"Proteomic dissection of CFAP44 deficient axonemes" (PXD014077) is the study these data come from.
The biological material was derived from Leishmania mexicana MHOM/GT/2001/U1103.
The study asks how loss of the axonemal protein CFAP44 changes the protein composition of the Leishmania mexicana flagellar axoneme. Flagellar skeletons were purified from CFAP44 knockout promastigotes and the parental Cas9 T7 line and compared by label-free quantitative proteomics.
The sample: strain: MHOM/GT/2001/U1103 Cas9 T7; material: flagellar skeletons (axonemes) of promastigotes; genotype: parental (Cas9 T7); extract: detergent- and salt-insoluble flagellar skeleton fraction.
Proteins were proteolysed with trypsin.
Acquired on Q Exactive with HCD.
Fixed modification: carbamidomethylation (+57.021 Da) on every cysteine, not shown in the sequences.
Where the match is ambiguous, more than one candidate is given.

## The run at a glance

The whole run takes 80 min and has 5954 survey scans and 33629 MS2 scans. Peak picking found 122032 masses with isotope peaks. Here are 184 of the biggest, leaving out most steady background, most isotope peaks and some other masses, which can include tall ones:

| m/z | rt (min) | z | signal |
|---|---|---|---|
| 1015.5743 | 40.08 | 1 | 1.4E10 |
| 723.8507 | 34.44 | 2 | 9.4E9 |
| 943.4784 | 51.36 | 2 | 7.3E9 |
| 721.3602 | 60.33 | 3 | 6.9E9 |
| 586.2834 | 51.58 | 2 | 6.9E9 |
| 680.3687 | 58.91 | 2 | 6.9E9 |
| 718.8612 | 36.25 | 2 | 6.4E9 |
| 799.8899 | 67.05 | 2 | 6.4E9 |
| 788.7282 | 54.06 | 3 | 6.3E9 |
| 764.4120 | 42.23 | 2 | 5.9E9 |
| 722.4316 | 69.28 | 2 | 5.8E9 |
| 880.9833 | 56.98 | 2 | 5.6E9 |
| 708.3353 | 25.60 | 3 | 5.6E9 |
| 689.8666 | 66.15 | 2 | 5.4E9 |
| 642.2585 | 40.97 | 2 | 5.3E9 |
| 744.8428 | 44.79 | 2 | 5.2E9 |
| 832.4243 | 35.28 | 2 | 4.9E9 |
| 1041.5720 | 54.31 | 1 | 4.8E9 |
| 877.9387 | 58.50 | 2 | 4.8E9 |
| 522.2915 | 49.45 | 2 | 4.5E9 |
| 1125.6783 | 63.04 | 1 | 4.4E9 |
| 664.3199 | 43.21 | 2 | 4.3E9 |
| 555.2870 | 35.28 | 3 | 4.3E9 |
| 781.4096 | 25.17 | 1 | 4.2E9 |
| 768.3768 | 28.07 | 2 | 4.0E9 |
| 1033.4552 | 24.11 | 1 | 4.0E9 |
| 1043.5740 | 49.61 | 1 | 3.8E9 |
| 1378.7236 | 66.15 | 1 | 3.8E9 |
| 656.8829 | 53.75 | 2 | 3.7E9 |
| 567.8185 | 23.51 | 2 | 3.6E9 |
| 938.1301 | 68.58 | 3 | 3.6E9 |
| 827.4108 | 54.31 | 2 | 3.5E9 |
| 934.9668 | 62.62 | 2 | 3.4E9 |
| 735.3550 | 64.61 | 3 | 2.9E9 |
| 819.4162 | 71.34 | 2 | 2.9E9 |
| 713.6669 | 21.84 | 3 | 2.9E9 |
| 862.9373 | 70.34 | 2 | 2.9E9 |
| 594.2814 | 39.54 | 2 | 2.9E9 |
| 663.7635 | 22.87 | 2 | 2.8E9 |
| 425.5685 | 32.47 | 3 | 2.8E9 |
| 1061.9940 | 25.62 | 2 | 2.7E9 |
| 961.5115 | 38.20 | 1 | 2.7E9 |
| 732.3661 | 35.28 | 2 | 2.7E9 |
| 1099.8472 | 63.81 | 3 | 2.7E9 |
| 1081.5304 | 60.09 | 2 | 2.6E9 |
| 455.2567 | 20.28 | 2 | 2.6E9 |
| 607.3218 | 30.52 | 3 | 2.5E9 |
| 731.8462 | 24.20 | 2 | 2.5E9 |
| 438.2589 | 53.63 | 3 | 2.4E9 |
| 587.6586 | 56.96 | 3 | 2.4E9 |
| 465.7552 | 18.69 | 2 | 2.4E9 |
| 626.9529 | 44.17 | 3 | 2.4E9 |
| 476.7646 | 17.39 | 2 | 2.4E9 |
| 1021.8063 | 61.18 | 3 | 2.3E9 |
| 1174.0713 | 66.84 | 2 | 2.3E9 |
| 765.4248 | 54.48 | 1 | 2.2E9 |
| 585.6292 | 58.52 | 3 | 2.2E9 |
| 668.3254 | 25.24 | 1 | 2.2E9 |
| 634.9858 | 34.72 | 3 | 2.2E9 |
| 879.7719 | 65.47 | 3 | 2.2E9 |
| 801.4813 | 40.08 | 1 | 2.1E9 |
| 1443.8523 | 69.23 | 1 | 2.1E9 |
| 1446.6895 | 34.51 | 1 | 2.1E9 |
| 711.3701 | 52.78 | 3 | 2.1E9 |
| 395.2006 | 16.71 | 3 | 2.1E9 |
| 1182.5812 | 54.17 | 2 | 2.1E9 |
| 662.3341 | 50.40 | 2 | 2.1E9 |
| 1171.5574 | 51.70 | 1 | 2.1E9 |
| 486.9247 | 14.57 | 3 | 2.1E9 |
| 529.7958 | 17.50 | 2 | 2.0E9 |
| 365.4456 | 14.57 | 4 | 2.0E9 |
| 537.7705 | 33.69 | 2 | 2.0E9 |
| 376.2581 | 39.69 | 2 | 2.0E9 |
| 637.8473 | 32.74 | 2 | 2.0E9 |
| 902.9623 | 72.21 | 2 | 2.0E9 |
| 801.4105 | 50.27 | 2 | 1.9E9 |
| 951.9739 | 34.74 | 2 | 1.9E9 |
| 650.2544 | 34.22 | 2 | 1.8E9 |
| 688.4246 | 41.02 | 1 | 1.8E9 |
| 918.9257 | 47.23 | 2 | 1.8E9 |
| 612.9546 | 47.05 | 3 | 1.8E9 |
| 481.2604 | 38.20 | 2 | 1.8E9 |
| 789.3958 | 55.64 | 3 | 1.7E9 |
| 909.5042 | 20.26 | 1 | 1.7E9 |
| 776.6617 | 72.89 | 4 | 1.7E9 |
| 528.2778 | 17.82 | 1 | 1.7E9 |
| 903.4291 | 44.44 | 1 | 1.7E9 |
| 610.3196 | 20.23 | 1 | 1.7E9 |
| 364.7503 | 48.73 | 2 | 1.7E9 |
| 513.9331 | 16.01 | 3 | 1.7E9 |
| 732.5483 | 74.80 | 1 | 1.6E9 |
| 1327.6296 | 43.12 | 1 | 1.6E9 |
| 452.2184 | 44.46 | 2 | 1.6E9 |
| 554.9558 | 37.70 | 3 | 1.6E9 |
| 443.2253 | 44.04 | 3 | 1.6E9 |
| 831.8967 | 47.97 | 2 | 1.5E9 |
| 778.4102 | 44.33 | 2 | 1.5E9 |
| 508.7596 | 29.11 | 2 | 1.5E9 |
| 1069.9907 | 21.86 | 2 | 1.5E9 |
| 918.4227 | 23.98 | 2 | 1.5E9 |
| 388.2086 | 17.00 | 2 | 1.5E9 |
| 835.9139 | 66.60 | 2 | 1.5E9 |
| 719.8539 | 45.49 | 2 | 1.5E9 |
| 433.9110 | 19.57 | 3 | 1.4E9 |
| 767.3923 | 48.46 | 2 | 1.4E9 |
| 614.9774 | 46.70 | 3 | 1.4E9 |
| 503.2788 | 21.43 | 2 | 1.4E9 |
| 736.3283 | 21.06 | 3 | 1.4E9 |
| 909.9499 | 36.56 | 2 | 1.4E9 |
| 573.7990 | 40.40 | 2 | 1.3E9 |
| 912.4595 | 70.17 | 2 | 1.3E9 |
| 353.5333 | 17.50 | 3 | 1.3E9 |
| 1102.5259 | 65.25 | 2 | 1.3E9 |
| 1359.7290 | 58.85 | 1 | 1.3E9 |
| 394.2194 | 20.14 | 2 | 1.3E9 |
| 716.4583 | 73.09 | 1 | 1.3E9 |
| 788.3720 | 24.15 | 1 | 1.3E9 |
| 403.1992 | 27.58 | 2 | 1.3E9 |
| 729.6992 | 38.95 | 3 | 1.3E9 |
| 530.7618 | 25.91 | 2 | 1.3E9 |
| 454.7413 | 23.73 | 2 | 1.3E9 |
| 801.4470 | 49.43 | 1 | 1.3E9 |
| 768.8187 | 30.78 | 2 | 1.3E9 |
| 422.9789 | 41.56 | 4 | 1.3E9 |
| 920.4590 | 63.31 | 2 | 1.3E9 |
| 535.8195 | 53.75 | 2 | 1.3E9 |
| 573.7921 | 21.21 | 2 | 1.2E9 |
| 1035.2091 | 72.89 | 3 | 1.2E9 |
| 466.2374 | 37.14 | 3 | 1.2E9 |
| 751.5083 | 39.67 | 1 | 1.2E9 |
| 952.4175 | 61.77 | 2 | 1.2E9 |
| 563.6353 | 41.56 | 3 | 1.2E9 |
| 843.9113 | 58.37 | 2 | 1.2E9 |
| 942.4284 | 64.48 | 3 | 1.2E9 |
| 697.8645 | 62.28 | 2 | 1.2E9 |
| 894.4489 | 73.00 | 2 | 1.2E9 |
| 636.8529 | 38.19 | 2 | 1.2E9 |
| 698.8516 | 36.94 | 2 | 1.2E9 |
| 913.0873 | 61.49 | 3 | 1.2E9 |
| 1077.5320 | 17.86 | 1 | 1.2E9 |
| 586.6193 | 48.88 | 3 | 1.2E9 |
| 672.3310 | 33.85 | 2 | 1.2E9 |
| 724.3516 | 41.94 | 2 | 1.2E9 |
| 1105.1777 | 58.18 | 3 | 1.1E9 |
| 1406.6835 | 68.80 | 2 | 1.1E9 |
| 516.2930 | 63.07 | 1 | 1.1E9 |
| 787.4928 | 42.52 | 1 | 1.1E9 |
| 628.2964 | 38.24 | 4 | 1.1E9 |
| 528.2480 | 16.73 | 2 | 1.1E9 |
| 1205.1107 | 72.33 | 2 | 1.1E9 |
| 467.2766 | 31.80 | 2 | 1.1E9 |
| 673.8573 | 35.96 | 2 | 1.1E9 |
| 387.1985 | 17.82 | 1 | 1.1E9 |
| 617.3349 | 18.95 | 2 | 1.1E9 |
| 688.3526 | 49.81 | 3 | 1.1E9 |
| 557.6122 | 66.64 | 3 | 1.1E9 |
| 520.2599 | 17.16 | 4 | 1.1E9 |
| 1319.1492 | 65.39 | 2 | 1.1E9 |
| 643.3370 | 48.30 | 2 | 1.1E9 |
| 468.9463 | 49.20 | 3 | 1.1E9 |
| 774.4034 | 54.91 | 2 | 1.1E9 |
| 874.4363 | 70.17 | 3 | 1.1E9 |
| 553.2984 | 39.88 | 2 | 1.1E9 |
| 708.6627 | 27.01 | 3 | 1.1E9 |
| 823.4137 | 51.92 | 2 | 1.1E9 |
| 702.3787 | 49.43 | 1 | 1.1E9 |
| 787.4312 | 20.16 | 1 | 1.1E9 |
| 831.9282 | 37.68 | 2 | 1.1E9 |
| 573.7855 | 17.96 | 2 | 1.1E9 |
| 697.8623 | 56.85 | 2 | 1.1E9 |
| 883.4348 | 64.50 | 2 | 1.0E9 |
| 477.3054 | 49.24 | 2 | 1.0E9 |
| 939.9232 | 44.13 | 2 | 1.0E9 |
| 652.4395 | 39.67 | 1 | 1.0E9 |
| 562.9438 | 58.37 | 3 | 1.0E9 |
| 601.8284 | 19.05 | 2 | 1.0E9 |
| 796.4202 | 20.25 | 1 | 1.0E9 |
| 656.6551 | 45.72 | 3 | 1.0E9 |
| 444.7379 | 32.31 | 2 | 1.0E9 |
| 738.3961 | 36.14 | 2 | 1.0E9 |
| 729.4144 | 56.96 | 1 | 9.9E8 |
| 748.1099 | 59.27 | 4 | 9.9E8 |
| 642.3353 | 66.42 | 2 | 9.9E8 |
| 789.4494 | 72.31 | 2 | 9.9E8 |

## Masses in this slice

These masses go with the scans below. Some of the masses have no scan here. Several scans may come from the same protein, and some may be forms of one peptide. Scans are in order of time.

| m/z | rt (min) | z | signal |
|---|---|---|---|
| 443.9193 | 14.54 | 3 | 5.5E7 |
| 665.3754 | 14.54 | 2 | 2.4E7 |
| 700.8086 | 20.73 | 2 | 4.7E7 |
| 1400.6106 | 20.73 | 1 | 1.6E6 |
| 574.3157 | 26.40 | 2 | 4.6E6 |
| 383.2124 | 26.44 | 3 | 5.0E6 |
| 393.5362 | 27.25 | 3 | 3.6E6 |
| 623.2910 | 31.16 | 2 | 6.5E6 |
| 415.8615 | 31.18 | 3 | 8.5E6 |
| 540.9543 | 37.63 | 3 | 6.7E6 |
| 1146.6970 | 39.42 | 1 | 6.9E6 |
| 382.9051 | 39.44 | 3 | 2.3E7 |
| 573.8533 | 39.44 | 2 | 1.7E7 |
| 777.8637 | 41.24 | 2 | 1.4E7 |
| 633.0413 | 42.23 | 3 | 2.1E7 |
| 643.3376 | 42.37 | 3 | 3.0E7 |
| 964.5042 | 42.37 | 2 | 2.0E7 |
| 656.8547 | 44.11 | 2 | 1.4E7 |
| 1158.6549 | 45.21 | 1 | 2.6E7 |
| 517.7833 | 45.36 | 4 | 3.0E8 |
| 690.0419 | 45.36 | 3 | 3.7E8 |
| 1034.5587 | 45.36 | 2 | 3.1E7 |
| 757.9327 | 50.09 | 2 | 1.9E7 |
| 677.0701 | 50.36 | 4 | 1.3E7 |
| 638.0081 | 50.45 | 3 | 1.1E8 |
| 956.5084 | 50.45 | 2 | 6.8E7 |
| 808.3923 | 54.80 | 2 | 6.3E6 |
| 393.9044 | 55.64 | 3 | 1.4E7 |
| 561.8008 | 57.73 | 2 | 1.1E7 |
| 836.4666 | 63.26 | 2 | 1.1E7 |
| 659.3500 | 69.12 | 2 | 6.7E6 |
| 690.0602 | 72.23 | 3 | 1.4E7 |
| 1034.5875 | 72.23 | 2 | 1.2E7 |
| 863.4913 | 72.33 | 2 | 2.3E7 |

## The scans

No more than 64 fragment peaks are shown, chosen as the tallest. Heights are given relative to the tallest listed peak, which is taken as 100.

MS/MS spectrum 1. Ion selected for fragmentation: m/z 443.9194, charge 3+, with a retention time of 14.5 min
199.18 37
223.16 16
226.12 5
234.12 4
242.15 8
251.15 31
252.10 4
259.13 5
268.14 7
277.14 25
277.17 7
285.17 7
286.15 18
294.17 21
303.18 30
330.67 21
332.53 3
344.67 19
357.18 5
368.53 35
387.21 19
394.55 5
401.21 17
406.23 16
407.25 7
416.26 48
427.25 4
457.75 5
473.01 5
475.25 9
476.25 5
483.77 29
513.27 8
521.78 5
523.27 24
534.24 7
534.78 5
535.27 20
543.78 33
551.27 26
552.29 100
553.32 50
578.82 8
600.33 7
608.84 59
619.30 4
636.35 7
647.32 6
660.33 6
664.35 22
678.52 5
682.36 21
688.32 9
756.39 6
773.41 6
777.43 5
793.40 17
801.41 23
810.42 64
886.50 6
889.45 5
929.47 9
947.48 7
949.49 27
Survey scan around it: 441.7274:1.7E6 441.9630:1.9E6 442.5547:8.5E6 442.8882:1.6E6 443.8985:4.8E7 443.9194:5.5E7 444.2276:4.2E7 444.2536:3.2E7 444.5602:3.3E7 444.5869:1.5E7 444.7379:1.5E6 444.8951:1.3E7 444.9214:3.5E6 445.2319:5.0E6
Matches:
1. ILHRQEHLQR: highly likely
Ion assignments:
  552.29 y8^2
  810.42 y6
  608.84 y9^2
  553.32 y4
  416.26 y3
  199.18 a2
  368.53 y8^3
  543.78 y8-17^2
  251.15 int. LH
  303.18 y2
  483.77 y7^2
  949.49 y7-17
  551.27 int. HRQE
  664.35 y5-18
  682.36 y5
  294.17 int. HR
  286.15 y2-17
  793.40 y6-17
  406.23 y9^3
  223.16 int. LH-28
  475.25 y7-17^2
  242.15 int. LQ
  407.25 int. LHR
  600.33 y9-17^2
  285.17 y2-18
  277.17 y4^2
  777.43 b6
  457.75 b7^2

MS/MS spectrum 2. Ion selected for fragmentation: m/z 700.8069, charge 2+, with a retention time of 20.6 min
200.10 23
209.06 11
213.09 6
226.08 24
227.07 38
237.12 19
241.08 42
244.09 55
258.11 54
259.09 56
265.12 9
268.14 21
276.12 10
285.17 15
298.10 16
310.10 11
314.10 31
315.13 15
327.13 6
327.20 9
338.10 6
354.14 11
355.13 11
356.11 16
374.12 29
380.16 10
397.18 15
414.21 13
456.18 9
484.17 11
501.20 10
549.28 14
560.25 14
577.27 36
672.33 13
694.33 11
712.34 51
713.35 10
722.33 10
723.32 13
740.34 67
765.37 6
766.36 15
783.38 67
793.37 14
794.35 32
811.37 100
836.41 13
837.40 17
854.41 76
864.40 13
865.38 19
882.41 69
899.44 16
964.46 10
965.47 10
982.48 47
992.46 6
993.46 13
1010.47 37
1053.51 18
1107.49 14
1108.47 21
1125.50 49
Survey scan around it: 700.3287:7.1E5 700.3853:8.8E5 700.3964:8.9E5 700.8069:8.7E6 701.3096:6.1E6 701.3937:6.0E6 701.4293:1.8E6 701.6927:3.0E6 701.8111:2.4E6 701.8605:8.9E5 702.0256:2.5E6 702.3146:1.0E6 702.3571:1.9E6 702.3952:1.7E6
Matches:
1. QREYYAAQDQE: almost certain
Ion assignments:
  811.37 b6
  854.41 a7
  882.41 b7
  783.38 a6
  740.34 b5
  259.09 y2-17
  244.09 int. QD
  258.11 y2-18
  712.34 a5
  1125.50 b9
  982.48 a8
  1010.47 b8
  577.27 b4
  794.35 b6-17
  374.12 y3-17
  200.10 int. AQ
  268.14 b2-17
  1108.47 b9-17
  865.38 b7-17
  397.18 b3-17
  285.17 b2
  315.13 int. AQD
  793.37 b6-18
  549.28 a4
  560.25 b4-17
  1107.49 b9-18
  864.40 b7-18
  723.32 b5-17
  414.21 b3
  276.12 y2
  501.20 y4-18
  722.33 b5-18
  456.18 int. EYY
  327.13 int. YY
  992.46 b8-18

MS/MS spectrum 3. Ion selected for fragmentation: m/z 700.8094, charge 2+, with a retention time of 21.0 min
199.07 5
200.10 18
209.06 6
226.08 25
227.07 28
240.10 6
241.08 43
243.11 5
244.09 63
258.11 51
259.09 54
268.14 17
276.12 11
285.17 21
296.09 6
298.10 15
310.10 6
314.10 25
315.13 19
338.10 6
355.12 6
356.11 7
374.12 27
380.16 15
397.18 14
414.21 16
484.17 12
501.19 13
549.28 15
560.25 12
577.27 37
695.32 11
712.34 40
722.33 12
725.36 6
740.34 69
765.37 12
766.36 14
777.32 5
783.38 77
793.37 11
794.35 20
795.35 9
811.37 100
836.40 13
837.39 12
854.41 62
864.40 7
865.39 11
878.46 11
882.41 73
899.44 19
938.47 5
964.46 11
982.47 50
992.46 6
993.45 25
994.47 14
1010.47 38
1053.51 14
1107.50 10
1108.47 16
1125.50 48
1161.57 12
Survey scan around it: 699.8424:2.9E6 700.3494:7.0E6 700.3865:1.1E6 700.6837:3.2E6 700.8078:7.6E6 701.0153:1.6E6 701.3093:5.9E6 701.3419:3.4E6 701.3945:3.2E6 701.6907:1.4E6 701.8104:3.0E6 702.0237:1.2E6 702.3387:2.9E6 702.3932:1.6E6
The same precursor as scan 2 and at about the same time. Recurring here: that scan's b3, b4, b5, b6, b7, b8, b9 and y2.
Matches:
1. QREYYAAQDQE: almost certain
Ion assignments:
  811.37 b6
  783.38 a6
  882.41 b7
  740.34 b5
  244.09 int. QD
  854.41 a7
  259.09 y2-17
  258.11 y2-18
  982.47 a8
  1125.50 b9
  712.34 a5
  1010.47 b8
  577.27 b4
  374.12 y3-17
  285.17 b2
  794.35 b6-17
  315.13 int. AQD
  200.10 int. AQ
  268.14 b2-17
  414.21 b3
  1108.47 b9-17
  549.28 a4
  397.18 b3-17
  501.19 y4-18
  722.33 b5-18
  560.25 b4-17
  793.37 b6-18
  276.12 y2
  864.40 b7-18
  992.46 b8-18

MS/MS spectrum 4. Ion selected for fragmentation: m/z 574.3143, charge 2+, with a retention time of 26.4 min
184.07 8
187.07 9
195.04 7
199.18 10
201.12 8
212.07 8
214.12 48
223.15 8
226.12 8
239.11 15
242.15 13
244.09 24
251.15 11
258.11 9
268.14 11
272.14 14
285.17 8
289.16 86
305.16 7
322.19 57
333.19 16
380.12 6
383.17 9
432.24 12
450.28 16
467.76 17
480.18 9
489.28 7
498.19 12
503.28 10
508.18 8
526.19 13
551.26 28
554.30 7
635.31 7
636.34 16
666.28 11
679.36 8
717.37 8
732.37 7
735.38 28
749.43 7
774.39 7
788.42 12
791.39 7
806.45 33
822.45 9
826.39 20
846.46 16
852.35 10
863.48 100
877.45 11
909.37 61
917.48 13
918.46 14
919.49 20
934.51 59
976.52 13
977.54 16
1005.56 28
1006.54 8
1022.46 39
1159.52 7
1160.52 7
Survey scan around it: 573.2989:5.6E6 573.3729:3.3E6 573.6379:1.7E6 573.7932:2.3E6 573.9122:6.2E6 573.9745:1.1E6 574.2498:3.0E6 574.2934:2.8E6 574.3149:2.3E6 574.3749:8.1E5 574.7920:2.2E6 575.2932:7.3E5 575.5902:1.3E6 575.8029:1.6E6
Matches:
1. AAAAGGLFRGEK: almost certain
Ion assignments:
  863.48 y8
  934.51 y9
  214.12 b3
  806.45 y7
  1005.56 y10
  467.76 y9^2
  846.46 y8-17
  636.34 y5
  917.48 y9-17
  432.24 y8^2
  503.28 y10^2
  749.43 y6
  489.28 y4

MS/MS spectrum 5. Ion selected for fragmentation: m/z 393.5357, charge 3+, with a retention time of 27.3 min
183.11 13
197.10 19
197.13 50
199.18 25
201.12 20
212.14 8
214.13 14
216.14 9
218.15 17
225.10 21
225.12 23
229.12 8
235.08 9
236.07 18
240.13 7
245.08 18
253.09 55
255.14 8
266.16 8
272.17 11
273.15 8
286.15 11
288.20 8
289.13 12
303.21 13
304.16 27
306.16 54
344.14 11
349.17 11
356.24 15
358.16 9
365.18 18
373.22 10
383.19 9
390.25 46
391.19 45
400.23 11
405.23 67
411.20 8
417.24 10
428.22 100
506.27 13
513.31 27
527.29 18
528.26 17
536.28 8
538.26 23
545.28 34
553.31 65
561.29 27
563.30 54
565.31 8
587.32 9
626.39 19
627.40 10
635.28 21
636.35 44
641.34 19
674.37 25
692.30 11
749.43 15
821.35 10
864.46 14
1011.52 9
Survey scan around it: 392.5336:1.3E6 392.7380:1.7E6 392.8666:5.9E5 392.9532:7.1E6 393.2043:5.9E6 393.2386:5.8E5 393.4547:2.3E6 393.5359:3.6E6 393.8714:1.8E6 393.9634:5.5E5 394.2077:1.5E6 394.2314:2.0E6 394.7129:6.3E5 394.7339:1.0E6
Matches:
1. GRVDVNFSER: almost certain
Ion assignments:
  428.22 b4
  391.19 y3
  561.29 y9^2
  304.16 y2
  538.26 y4
  635.28 y5-17
  641.34 b6
  197.10 b2-17
  527.29 b5
  214.13 b2
  400.23 a4
  286.15 y2-18
  255.14 b5-18^2
  411.20 b4-17

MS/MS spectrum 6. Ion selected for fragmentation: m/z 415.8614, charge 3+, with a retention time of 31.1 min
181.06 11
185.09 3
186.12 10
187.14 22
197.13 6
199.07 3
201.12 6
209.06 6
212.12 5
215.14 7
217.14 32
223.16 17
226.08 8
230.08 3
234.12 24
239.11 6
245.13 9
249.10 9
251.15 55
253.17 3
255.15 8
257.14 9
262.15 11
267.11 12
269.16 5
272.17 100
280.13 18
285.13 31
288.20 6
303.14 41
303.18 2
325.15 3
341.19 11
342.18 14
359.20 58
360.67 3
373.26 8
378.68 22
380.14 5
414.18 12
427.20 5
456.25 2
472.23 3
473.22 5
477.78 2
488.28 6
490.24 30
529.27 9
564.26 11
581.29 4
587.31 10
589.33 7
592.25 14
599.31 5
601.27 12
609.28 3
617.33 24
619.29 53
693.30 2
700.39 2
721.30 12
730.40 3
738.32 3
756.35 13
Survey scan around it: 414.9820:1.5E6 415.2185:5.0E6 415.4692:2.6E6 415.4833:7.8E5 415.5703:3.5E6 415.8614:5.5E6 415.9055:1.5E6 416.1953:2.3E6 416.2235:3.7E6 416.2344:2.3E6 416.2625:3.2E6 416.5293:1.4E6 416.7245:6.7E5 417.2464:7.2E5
Matches:
1. ENVFHEMPSR: highly likely
Ion assignments:
  359.20 y3
  619.29 y5
  490.24 y4
  342.18 y3-17
  601.27 y5-18
  414.18 int. FHE
  262.15 y2
  341.19 y3-18
  245.13 y2-17
  226.08 b2-18
  473.22 y4-17
  325.15 b3-18
  609.28 b5-18
  472.23 y4-18
  738.32 b6-18

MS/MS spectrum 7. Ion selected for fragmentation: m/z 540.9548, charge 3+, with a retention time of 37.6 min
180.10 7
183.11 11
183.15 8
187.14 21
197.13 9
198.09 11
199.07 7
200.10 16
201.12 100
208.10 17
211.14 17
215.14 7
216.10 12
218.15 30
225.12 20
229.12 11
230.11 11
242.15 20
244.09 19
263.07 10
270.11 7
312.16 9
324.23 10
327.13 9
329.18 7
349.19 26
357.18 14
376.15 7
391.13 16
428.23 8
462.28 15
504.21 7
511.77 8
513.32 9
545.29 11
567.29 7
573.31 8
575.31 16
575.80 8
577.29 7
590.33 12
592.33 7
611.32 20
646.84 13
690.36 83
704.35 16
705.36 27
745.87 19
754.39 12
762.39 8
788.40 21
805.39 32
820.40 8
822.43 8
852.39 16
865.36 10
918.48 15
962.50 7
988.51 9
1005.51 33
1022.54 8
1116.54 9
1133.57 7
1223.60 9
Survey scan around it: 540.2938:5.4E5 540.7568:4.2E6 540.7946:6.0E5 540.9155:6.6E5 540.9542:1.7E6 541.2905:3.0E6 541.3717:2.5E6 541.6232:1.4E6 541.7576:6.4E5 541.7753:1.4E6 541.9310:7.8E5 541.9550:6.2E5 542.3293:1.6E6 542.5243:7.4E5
Matches:
1. LQSAAQSLTEFNRR: almost certain
Ion assignments:
  690.36 y12^2
  1005.51 y8-17
  805.39 y6-17
  611.32 y10^2
  242.15 b2
  225.12 b2-17
  745.87 y13-17^2
  704.35 y5-17
  575.31 y4-17
  918.48 y7-17
  646.84 y11^2
  754.39 y13^2
  230.11 int. SAA
  312.16 b3-17
  1022.54 y8
  511.77 y8^2
  575.80 y9^2
  428.23 y3-17
  567.29 y9-17^2
  592.33 y4
  1133.57 y9-17
  329.18 b3

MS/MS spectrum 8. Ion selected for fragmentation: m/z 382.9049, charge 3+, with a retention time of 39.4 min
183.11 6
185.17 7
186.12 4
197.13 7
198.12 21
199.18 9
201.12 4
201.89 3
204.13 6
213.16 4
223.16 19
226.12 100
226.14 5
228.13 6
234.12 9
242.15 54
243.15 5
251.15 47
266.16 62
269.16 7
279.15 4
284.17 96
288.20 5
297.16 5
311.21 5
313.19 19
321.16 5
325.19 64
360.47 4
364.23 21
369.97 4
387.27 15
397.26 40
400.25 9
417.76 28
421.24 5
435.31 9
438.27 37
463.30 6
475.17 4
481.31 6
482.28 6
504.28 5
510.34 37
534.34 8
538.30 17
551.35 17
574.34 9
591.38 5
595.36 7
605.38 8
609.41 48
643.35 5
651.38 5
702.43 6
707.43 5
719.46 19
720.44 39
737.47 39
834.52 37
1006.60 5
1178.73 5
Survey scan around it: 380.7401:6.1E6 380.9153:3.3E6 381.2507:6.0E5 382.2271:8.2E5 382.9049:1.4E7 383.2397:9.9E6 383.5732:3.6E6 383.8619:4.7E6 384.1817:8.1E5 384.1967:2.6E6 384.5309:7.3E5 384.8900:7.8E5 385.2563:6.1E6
Matches:
1. AGLAPQVILHK: almost certain
Ion assignments:
  226.12 int. PQ
  284.17 y2
  325.19 int. PQV
  266.16 y2-18
  242.15 b3
  609.41 y5
  251.15 int. LH
  397.26 y3
  737.47 y6
  720.44 y6-17
  438.27 int. PQVI
  834.52 y7
  510.34 y4
  417.76 y7^2
  198.12 int. PQ-28
  364.23 int. ILH
  313.19 b4
  223.16 int. LH-28
  538.30 b6
  185.17 int. VI-28
  228.13 int. QV
  297.16 int. APQ
  213.16 int. VI

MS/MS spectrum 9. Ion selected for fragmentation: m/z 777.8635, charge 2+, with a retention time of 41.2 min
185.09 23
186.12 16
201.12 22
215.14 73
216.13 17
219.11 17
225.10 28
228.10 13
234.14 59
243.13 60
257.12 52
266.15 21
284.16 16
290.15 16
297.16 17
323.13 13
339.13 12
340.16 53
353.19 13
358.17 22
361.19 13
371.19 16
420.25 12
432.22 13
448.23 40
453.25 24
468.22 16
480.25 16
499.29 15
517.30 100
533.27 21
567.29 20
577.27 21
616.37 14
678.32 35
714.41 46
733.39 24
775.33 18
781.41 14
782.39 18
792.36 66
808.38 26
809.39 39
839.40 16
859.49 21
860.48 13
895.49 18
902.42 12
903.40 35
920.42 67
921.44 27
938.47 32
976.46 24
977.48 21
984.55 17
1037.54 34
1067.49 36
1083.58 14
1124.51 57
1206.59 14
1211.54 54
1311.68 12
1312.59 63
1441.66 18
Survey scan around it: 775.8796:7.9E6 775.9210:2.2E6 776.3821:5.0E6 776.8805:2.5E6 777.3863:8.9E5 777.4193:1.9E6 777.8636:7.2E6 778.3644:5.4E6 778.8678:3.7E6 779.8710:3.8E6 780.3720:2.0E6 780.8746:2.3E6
Matches:
1. IETSGFQNTESWR: almost certain
Ion assignments:
  215.14 a2
  920.42 y7
  792.36 y6
  1312.59 y11
  243.13 b2
  1124.51 y9
  1211.54 y10
  448.23 y3
  1067.49 y8
  678.32 y5
  903.40 y7-17
  577.27 y4
  775.33 y6-17
  902.42 y7-18

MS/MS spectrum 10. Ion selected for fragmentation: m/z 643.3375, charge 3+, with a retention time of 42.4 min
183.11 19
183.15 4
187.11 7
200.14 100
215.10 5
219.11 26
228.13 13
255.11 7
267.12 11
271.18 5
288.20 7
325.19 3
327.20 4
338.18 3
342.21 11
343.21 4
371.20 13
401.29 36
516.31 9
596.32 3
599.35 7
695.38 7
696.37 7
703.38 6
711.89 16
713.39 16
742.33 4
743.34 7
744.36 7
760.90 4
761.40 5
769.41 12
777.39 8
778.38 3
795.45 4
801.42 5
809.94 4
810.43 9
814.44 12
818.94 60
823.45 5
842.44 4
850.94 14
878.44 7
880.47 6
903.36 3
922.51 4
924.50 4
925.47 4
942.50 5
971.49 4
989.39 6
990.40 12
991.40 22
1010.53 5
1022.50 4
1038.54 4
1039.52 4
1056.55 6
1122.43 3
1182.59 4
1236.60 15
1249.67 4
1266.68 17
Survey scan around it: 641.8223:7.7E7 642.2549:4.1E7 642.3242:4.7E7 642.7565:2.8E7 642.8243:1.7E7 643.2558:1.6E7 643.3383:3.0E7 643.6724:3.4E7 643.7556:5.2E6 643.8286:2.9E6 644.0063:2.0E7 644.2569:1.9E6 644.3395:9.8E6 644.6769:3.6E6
Matches:
1. NIVDRPLNQTNM[+15.9949]DLLR: almost certain
Ion assignments:
  200.14 a2
  818.94 y14-64^2
  401.29 y3
  1266.68 y11-64
  713.39 y6-64
  850.94 y14^2
  228.13 b2
  371.20 int. VDR
  814.44 y7-64
  516.31 y4
  777.39 y6
  599.35 y5-64
  288.20 y2
  695.38 b6
  878.44 y7
  1056.55 y9-64
  942.50 y8-64
  271.18 y2-17
  922.51 b8
  327.20 b3
  325.19 int. PLN

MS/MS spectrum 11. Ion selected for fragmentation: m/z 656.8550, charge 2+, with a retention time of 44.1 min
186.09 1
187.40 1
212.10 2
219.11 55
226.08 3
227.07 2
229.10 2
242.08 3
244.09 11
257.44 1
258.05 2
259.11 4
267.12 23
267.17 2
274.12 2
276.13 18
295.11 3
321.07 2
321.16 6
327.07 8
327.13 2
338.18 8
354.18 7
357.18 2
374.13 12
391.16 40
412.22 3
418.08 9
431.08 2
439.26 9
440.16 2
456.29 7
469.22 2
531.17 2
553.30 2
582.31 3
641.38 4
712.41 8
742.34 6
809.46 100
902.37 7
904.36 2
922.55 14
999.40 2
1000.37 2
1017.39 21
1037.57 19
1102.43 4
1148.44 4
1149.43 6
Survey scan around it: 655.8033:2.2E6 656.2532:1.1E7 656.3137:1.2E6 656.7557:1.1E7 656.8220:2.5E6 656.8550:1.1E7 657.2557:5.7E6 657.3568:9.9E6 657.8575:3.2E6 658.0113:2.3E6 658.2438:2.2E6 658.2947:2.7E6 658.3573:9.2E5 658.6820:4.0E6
Matches:
1. FQDLPAANPALR: almost certain
Ion assignments:
  809.46 y8
  391.16 b3
  1037.57 y10
  276.13 b2
  922.55 y9
  374.13 b3-17
  244.09 int. QD
  439.26 y4-17
  712.41 y7
  456.29 y4
  354.18 int. PAAN
  259.11 b2-17
  641.38 y6
  553.30 y5-17
  212.10 int. NP
  186.09 int. AN

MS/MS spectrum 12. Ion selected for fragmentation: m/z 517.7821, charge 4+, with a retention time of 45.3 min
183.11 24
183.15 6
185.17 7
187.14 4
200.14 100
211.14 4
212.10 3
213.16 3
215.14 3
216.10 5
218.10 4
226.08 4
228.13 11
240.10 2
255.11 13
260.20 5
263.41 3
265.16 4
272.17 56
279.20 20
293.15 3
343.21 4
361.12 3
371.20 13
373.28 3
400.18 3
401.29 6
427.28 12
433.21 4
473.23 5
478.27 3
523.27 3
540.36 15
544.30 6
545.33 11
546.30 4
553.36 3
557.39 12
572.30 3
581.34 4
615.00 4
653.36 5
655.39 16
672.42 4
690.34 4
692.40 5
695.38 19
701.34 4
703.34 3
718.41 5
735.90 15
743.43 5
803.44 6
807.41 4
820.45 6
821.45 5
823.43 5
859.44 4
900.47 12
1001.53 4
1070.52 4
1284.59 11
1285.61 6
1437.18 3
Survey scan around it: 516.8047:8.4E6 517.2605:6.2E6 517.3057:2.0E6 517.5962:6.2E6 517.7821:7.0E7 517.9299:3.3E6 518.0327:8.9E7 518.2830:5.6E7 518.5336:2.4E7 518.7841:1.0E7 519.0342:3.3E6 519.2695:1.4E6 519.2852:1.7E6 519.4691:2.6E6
Matches:
1. NIVDRPLNQTNMDLLRR: highly likely
Ion assignments:
  200.14 a2
  279.20 y4^2
  695.38 b6
  655.39 y5-17
  540.36 y4-17
  735.90 y12^2
  371.20 int. VDR
  900.47 y7-17
  557.39 y4
  427.28 y3-17
  228.13 b2
  185.17 int. IV-28
  183.15 int. PL-28
  1001.53 y8-17
  672.42 y5
  211.14 int. PL
  690.34 b12-17^2
  213.16 int. IV
  361.12 int. NMD
Probable co-eluting peptide: TNQFGDLIK [z=2] - b2 216.10, y2 260.20, y3 373.28, y5 545.33, y6 692.40, y7 820.45

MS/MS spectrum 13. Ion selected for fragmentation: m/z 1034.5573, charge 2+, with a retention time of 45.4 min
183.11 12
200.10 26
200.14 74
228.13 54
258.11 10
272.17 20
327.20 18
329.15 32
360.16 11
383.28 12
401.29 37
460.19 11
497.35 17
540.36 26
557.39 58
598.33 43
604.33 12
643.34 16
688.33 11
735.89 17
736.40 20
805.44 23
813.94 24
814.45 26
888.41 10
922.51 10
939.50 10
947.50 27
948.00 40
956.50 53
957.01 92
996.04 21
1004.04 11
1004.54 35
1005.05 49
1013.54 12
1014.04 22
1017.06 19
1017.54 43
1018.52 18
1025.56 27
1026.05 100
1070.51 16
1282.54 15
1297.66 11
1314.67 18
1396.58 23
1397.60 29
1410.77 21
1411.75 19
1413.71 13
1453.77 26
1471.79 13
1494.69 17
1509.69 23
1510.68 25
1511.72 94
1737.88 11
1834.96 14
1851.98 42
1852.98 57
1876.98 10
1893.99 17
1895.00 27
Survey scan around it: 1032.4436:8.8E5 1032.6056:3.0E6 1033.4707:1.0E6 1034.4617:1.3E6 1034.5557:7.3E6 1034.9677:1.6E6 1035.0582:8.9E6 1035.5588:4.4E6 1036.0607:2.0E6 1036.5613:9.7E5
The same neutral mass as scan 12, at another charge and at about the same time. Shared peaks include that scan's b2, y4 and y12^2.
Matches:
1. NIVDRPLNQTNMDLLRR: almost certain
Ion assignments:
  1026.05 p-17^2
  1511.72 b13
  200.14 a2
  557.39 y4
  228.13 b2
  598.33 b5
  948.00 b16^2 13C
  947.50 b16^2
  1025.56 p-18^2
  1895.00 b16 13C
  1453.77 y12-17
  540.36 y4-17
  813.94 y13^2
  327.20 b3
  735.89 y12^2
  1494.69 b13-17
  1893.99 b16
  383.28 int. LLR
  1737.88 b15
  360.16 int. MDL
  922.51 b8
  1876.98 b16-17

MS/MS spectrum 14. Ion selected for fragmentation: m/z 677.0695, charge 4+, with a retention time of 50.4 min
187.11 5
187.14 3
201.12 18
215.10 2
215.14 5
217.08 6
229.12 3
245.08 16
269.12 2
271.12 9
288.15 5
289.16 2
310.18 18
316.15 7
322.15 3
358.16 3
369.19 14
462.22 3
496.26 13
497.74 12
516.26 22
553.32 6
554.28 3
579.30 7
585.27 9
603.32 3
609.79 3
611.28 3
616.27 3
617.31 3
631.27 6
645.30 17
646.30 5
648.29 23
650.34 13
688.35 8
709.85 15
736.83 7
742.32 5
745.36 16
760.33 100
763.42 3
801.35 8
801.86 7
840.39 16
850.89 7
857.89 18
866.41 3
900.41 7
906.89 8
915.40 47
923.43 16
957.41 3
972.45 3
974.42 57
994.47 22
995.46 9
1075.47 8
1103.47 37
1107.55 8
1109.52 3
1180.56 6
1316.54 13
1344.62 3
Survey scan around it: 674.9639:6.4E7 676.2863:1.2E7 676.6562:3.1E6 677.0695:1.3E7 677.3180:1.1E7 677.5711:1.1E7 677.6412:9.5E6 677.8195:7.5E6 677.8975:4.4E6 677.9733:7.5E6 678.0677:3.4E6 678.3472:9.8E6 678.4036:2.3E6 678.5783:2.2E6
Matches:
1. MRVEEDVDELAGIHRN[+0.9840]GTADWYK: highly likely
Ion assignments:
  760.33 b6
  974.42 b8
  1103.47 b9
  516.26 b4
  310.18 y2
  201.12 int. VE-28
  645.30 b5
  245.08 int. ED
  745.36 y13^2
  840.39 y7
  709.85 y12^2
  496.26 y3
  271.12 b2-17
  1075.47 a9
  217.08 int. ED-28
  288.15 b2
  187.11 int. DV-28
  742.32 b6-18
  616.27 y10-17^2
  229.12 int. VE
  611.28 y4
  358.16 int. VEE
  617.31 a5
  1344.62 b12
  215.10 int. DV

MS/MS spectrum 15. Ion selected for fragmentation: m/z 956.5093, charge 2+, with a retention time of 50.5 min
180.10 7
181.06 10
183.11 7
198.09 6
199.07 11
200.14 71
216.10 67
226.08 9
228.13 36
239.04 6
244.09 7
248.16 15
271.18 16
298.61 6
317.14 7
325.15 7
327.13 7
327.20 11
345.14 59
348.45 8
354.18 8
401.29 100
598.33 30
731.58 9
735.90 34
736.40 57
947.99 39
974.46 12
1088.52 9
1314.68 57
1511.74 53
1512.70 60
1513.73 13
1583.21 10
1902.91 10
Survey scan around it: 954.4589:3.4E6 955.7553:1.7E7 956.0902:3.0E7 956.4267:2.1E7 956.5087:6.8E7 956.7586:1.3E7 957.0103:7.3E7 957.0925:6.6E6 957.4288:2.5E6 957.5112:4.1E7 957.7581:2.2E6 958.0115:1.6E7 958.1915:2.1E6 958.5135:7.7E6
Compared with scan 10, the neutral mass is about 15.99 Da lighter. Recurring here: scan 10's b2, b3 and y3.
Matches:
1. NIVDRPLNQTNMDLLR: highly likely
Ion assignments:
  401.29 y3
  200.14 a2
  216.10 int. TN
  1314.68 y11
  736.40 y12^2 13C
  1511.74 b13
  947.99 p-17^2
  228.13 b2
  735.90 y12^2
  598.33 b5
  271.18 y2-17
  327.20 b3
  198.09 int. TN-18

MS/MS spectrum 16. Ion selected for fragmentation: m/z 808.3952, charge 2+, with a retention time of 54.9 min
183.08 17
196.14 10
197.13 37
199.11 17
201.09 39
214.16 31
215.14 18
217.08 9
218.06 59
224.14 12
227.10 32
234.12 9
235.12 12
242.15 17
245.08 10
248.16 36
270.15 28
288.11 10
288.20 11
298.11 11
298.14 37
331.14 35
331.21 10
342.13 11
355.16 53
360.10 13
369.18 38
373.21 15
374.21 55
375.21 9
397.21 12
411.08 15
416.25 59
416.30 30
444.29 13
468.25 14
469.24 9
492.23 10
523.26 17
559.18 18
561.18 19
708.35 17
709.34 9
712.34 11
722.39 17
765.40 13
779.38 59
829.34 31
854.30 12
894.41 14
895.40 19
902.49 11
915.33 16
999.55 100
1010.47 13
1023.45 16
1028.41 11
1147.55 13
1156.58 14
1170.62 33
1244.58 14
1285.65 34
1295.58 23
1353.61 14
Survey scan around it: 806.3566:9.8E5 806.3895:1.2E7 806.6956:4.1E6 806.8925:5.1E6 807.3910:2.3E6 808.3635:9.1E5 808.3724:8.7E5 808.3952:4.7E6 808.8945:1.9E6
Matches:
1. CGLN[+0.9840]GNPSLEEIVGR: highly likely
Ion assignments:
  999.55 y9
  218.06 b2
  331.14 b3
  1285.65 y12
  1170.62 y11
  444.29 y4
  902.49 y8
  331.21 y3

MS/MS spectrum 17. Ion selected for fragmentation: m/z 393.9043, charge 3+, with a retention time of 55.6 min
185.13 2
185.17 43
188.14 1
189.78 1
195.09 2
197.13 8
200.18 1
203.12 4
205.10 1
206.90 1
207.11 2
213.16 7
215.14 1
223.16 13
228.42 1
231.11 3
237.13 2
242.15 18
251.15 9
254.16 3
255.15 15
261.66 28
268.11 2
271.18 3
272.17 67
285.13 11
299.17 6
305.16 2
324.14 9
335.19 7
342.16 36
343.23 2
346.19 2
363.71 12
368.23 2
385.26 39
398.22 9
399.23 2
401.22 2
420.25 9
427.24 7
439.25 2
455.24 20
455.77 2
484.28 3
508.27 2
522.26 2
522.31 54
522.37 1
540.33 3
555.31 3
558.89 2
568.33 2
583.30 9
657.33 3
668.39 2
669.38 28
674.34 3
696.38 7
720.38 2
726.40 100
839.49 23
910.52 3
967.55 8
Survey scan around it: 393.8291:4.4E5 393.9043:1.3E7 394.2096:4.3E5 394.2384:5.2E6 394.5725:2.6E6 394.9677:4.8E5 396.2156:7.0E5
Matches:
1. VLGALGFHIPR: almost certain
Ion assignments:
  726.40 y6
  272.17 y2
  522.31 y4
  185.17 a2
  385.26 y3
  342.16 int. GFH
  261.66 y4^2
  669.38 y5
  839.49 y7
  455.24 int. LGFH
  242.15 int. LGA
  255.15 y2-17
  223.16 int. HI-28
  363.71 y6^2
  285.13 int. FH
  251.15 int. HI
  420.25 y7^2
  398.22 int. FHI
  967.55 y9
  213.16 b2
  335.19 y5^2
  299.17 int. GALG
  910.52 y8
  484.28 y9^2
  254.16 y2-18
  368.23 y3-17
  185.13 int. AL
  455.77 y8^2
  205.10 int. GF

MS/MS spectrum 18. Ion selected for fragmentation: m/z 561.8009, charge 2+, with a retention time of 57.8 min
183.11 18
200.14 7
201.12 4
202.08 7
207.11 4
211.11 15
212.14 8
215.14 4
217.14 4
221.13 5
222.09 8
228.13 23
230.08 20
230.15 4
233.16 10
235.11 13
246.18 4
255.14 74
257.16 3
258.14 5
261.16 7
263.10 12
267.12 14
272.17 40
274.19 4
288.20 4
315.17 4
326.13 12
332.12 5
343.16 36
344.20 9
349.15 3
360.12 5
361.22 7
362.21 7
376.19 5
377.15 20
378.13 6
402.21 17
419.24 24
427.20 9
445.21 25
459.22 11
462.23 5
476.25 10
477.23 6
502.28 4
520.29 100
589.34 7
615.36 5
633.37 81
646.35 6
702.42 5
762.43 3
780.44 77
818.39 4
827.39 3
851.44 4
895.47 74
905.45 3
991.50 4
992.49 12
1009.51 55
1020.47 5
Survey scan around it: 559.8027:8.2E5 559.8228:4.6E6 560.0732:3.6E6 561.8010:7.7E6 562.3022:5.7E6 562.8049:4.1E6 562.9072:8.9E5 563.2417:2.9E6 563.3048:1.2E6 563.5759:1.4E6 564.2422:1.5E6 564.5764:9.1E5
Matches:
1. INDFITFPR: almost certain
Ion assignments:
  520.29 y4
  633.37 y5
  780.44 y6
  895.47 y7
  255.14 y2-17
  1009.51 y8
  272.17 y2
  343.16 b3
  419.24 y3
  228.13 b2
  230.08 int. ND
  377.15 int. NDF
  402.21 y3-17
  211.11 b2-17
  235.11 int. DF-28
  263.10 int. DF
  326.13 b3-17
  992.49 y8-17
  233.16 int. FI-28
  344.20 int. FIT-18
  200.14 a2
  202.08 int. ND-28
  362.21 int. FIT
  261.16 int. FI
  477.23 int. DFIT
  376.19 int. DFI
  615.36 y5-18
  215.14 int. IT
  315.17 a3
  991.50 y8-18
  502.28 y4-18
  762.43 y6-18

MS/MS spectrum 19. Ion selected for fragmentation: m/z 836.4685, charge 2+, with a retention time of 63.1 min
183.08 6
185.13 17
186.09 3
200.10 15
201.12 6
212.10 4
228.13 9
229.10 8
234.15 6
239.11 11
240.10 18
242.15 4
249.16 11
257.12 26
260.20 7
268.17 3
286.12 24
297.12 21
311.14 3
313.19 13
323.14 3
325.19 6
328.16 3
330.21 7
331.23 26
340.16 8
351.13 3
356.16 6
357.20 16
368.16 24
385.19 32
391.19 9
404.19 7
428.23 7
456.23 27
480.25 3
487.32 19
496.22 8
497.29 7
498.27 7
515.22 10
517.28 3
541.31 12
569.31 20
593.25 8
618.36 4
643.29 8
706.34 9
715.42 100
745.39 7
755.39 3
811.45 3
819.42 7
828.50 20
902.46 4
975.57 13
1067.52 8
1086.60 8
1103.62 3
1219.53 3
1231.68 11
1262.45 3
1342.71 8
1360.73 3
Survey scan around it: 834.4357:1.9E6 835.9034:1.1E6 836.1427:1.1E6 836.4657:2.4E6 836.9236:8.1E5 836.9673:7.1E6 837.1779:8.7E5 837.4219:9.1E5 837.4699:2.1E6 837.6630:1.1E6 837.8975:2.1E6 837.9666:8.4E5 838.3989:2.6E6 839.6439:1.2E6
Matches:
1. LAQQGAQFLPMGVALK: almost certain
Ion assignments:
  715.42 y7
  385.19 int. PMGV
  456.23 int. PMGVA
  331.23 y3
  257.12 int. QGA
  286.12 int. PMG
  569.31 b6
  828.50 y8
  487.32 y5
  185.13 b2
  313.19 b3
  975.57 y9
  1231.68 y12
  228.13 int. GVA
  1086.60 y10-17
  1342.71 y13-17
  498.27 b5
  260.20 y2
  404.19 int. GAQF
  618.36 y6
  328.16 int. AQQ
  1103.62 y10
  480.25 b5-18

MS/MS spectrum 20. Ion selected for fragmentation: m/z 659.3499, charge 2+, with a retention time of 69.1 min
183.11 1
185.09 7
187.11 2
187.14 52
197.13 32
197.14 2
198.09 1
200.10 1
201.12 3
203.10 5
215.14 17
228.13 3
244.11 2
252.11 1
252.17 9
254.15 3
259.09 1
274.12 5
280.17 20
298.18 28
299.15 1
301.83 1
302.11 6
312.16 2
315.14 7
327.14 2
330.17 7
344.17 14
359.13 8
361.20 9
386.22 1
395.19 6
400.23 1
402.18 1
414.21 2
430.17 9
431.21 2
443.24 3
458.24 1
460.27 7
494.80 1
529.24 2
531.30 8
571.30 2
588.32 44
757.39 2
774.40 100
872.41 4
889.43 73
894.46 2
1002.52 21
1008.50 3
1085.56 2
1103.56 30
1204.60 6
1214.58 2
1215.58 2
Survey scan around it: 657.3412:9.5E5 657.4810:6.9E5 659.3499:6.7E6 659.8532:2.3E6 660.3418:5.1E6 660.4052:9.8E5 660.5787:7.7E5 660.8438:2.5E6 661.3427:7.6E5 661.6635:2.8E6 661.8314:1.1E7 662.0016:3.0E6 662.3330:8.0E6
Matches:
1. LTTIDWGAVWR: almost certain
Ion assignments:
  774.40 y6
  889.43 y7
  187.14 a2
  588.32 y5
  197.13 b2-18
  1103.56 y9
  298.18 b3-18
  1002.52 y8
  215.14 b2
  344.17 y2-17
  361.20 y2
  430.17 int. DWGA
  359.13 int. DWG
  531.30 y4
  185.09 int. TT-18
  330.17 int. TID
  460.27 y3
  315.14 int. WGA
  1204.60 y10
  302.11 int. DW
  274.12 int. DW-28
  203.10 int. TT
  872.41 y7-17
  228.13 int. GAV
  443.24 y3-17
  431.21 int. TTID
  244.11 int. WG
  757.39 y6-17
  312.16 int. TID-18
  1085.56 y9-18
  571.30 y5-17
  414.21 int. WGAV

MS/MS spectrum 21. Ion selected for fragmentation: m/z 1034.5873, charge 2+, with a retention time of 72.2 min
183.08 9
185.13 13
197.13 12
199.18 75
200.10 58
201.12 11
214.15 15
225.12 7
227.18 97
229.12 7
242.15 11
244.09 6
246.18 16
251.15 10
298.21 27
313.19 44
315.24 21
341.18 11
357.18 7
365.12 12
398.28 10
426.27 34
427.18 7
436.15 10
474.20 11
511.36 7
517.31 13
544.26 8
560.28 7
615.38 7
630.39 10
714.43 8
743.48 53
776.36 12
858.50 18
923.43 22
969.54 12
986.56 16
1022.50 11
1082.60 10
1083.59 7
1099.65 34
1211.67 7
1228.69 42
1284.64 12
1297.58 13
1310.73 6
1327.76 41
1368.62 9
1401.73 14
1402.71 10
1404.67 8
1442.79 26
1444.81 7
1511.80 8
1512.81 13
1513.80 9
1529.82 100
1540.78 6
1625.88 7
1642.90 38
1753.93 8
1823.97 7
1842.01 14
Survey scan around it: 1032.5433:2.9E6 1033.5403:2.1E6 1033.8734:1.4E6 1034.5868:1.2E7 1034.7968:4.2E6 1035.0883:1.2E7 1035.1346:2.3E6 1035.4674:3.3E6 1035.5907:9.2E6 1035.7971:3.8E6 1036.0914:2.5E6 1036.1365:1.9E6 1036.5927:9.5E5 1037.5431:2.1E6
Matches:
1. LLAQISDVELQDLLRDVK: almost certain
Ion assignments:
  1529.82 y13
  227.18 b2
  199.18 a2
  200.10 int. AQ
  743.48 y6
  313.19 int. LAQ
  1228.69 y10
  1327.76 y11
  1642.90 y14
  1099.65 y9
  426.27 b4
  298.21 b3
  1442.79 y12
  858.50 y7
  246.18 y2
  986.56 y8
  214.15 int. QI-28
  1842.01 y16
  517.31 y4
  185.13 int. LA
  1512.81 y13-18 13C
  242.15 int. QI
  201.12 int. IS
  630.39 y5
  398.28 a4
  1753.93 y15-17
  1511.80 y13-18
  1823.97 y16-18
  1625.88 y14-17
  229.12 int. VE
  1211.67 y10-17
  357.18 int. LQD
  244.09 int. QD
  1310.73 y11-17

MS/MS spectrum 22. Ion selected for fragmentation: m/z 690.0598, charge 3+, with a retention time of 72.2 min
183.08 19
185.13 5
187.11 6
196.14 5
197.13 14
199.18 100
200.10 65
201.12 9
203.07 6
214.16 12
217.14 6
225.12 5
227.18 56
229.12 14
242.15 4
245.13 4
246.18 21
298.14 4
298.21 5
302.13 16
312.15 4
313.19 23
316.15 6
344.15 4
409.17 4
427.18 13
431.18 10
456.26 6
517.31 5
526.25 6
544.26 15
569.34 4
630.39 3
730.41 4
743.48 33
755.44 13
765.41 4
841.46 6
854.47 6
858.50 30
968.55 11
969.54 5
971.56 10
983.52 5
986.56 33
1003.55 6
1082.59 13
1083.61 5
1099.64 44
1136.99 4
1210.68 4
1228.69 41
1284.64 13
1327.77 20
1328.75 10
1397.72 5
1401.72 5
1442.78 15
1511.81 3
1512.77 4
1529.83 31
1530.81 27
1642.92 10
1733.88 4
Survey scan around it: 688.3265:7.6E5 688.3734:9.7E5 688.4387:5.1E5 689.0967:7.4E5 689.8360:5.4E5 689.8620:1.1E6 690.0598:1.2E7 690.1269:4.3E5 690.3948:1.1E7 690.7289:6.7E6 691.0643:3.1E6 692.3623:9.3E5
The same neutral mass as scan 21, at another charge and at about the same time. Recurring here: that scan's y7, y8, y9, y10, y11, y12, y13 and y14.
Matches:
1. LLAQISDVELQDLLRDVK: almost certain
Ion assignments:
  199.18 a2
  200.10 int. AQ
  227.18 b2
  1099.64 y9
  1228.69 y10
  986.56 y8
  743.48 y6
  1529.83 y13
  858.50 y7
  313.19 int. LAQ
  246.18 y2
  1327.77 y11
  302.13 int. SDV
  1442.78 y12
  229.12 int. VE
  214.16 int. QI-28
  968.55 y8-18
  431.18 int. SDVE
  1642.92 y14
  201.12 int. IS
  203.07 int. SD
  316.15 int. ISD
  841.46 y7-17
  854.47 b15^2
  185.13 int. LA
  517.31 y4
  298.21 b3
  969.54 b9
  1210.68 b11
  298.14 int. ISD-18
  1512.77 y13-17
  765.41 y13^2
  242.15 int. QI
  344.15 int. DVE
  1511.81 y13-18
  630.39 y5
Probable co-eluting peptide: IMMTFSVIPSPR [z=2] - b2 245.13, y4 456.26, y5 569.34, y7 755.44, y9 1003.55

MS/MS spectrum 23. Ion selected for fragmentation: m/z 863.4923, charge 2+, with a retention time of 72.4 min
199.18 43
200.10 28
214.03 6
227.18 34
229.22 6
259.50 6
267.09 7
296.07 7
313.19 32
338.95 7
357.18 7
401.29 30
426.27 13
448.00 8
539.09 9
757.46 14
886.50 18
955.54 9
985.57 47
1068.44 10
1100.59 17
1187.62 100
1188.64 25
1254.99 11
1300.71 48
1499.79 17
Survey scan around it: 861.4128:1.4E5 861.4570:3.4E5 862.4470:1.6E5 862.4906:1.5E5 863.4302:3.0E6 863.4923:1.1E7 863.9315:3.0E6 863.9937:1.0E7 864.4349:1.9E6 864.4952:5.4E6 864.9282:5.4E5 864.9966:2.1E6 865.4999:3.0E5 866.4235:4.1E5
Relative to scan 22, this peptide measures about 342.19 Da lighter. Shared peaks include scan 22's b2. Shifted by that mass: that scan's y6 to 401.29 (y3 here), y9 to 757.46 (y6 here), y10 to 886.50 (y7 here), y11 to 985.57 (y8 here), y12 to 1100.59 (y9 here).
Matches:
1. LLAQISDVELQDLLR: almost certain
Ion assignments:
  1187.62 y10
  1300.71 y11
  985.57 y8
  199.18 a2
  227.18 b2
  313.19 int. LAQ
  401.29 y3
  200.10 int. AQ
  886.50 y7
  1100.59 y9
  1499.79 y13
  757.46 y6
  426.27 b4
  357.18 int. LQD

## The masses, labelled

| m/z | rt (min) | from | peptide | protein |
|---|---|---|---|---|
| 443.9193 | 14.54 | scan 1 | ILHRQEHLQR | Uncharacterized protein (E9B1W7) |
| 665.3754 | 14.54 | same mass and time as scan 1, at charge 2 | ILHRQEHLQR | Uncharacterized protein (E9B1W7) |
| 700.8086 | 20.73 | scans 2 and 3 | QREYYAAQDQE | Uncharacterized protein (E9B1W7) |
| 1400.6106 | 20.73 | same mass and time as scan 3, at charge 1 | QREYYAAQDQE | Uncharacterized protein (E9B1W7) |
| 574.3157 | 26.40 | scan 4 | AAAAGGLFRGEK | Cytoplasmic dynein 2 heavy chain 1 (E9B5L1) |
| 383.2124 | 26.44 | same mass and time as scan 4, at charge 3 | AAAAGGLFRGEK | Cytoplasmic dynein 2 heavy chain 1 (E9B5L1) |
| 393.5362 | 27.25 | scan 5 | GRVDVNFSER | Cytoplasmic dynein 2 heavy chain 1 (E9B5L1) |
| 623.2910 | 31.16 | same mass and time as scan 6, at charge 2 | ENVFHEMPSR | Cytoplasmic dynein 2 heavy chain 1 (E9B5L1) |
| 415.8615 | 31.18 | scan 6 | ENVFHEMPSR | Cytoplasmic dynein 2 heavy chain 1 (E9B5L1) |
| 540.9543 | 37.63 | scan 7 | LQSAAQSLTEFNRR | Cytoplasmic dynein 2 heavy chain 1 (E9B5L1) |
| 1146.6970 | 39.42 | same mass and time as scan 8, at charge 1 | AGLAPQVILHK | Cytoplasmic dynein 2 heavy chain 1 (E9B5L1) |
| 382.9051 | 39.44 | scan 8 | AGLAPQVILHK | Cytoplasmic dynein 2 heavy chain 1 (E9B5L1) |
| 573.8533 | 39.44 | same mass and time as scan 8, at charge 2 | AGLAPQVILHK | Cytoplasmic dynein 2 heavy chain 1 (E9B5L1) |
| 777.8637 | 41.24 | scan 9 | IETSGFQNTESWR | Cytoplasmic dynein 2 heavy chain 1 (E9B5L1) |
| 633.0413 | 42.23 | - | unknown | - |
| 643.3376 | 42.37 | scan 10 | NIVDRPLNQTNM[+15.9949]DLLR | Uncharacterized protein (E9B1W7) |
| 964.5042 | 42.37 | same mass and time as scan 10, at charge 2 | NIVDRPLNQTNM[+15.9949]DLLR | Uncharacterized protein (E9B1W7) |
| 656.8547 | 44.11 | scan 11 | FQDLPAANPALR | Cytoplasmic dynein 2 heavy chain 1 (E9B5L1) |
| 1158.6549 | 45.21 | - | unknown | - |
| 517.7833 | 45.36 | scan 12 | NIVDRPLNQTNMDLLRR | Uncharacterized protein (E9B1W7) |
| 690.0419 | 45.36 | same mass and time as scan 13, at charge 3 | NIVDRPLNQTNMDLLRR | Uncharacterized protein (E9B1W7) |
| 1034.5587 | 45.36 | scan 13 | NIVDRPLNQTNMDLLRR | Uncharacterized protein (E9B1W7) |
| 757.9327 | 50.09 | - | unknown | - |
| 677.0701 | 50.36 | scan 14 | MRVEEDVDELAGIHRN[+0.9840]GTADWYK | Uncharacterized protein (E9B1W7) |
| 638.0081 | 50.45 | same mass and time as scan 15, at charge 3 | NIVDRPLNQTNMDLLR | Uncharacterized protein (E9B1W7) |
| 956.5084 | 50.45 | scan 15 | NIVDRPLNQTNMDLLR | Uncharacterized protein (E9B1W7) |
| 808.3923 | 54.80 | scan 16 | CGLN[+0.9840]GNPSLEEIVGR | Cytoplasmic dynein 2 heavy chain 1 (E9B5L1) |
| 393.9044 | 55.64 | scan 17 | VLGALGFHIPR | Cytoplasmic dynein 2 heavy chain 1 (E9B5L1) |
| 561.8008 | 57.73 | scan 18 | INDFITFPR | Cytoplasmic dynein 2 heavy chain 1 (E9B5L1) |
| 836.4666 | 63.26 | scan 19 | LAQQGAQFLPMGVALK | Cytoplasmic dynein 2 heavy chain 1 (E9B5L1) |
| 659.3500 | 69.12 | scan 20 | LTTIDWGAVWR | Cytoplasmic dynein 2 heavy chain 1 (E9B5L1) |
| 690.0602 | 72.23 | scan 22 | LLAQISDVELQDLLRDVK | Uncharacterized protein (E9B1W7) |
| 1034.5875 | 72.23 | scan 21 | LLAQISDVELQDLLRDVK | Uncharacterized protein (E9B1W7) |
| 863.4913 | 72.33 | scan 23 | LLAQISDVELQDLLR | Uncharacterized protein (E9B1W7) |

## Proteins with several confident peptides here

- Scans 1, 2, 3, 10, 12, 13, 14, 15, 21, 22 and 23: 7 peptides of Uncharacterized protein (LMXM_30_1670, E9B1W7). These scans cover residues 194-216 and 227-282 of its 282 residues.
- Scans 4, 5, 6, 7, 8, 9, 11, 16, 17, 18, 19 and 20: 12 peptides of Cytoplasmic dynein 2 heavy chain 1 (LMXM_33_4160, E9B5L1). These scans cover residues 101-112, 257-268, 288-298, 393-403, 553-562, 572-582, 587-602, 657-670, 708-720, 779-787, 795-804 and 839-853 of its 4241 residues.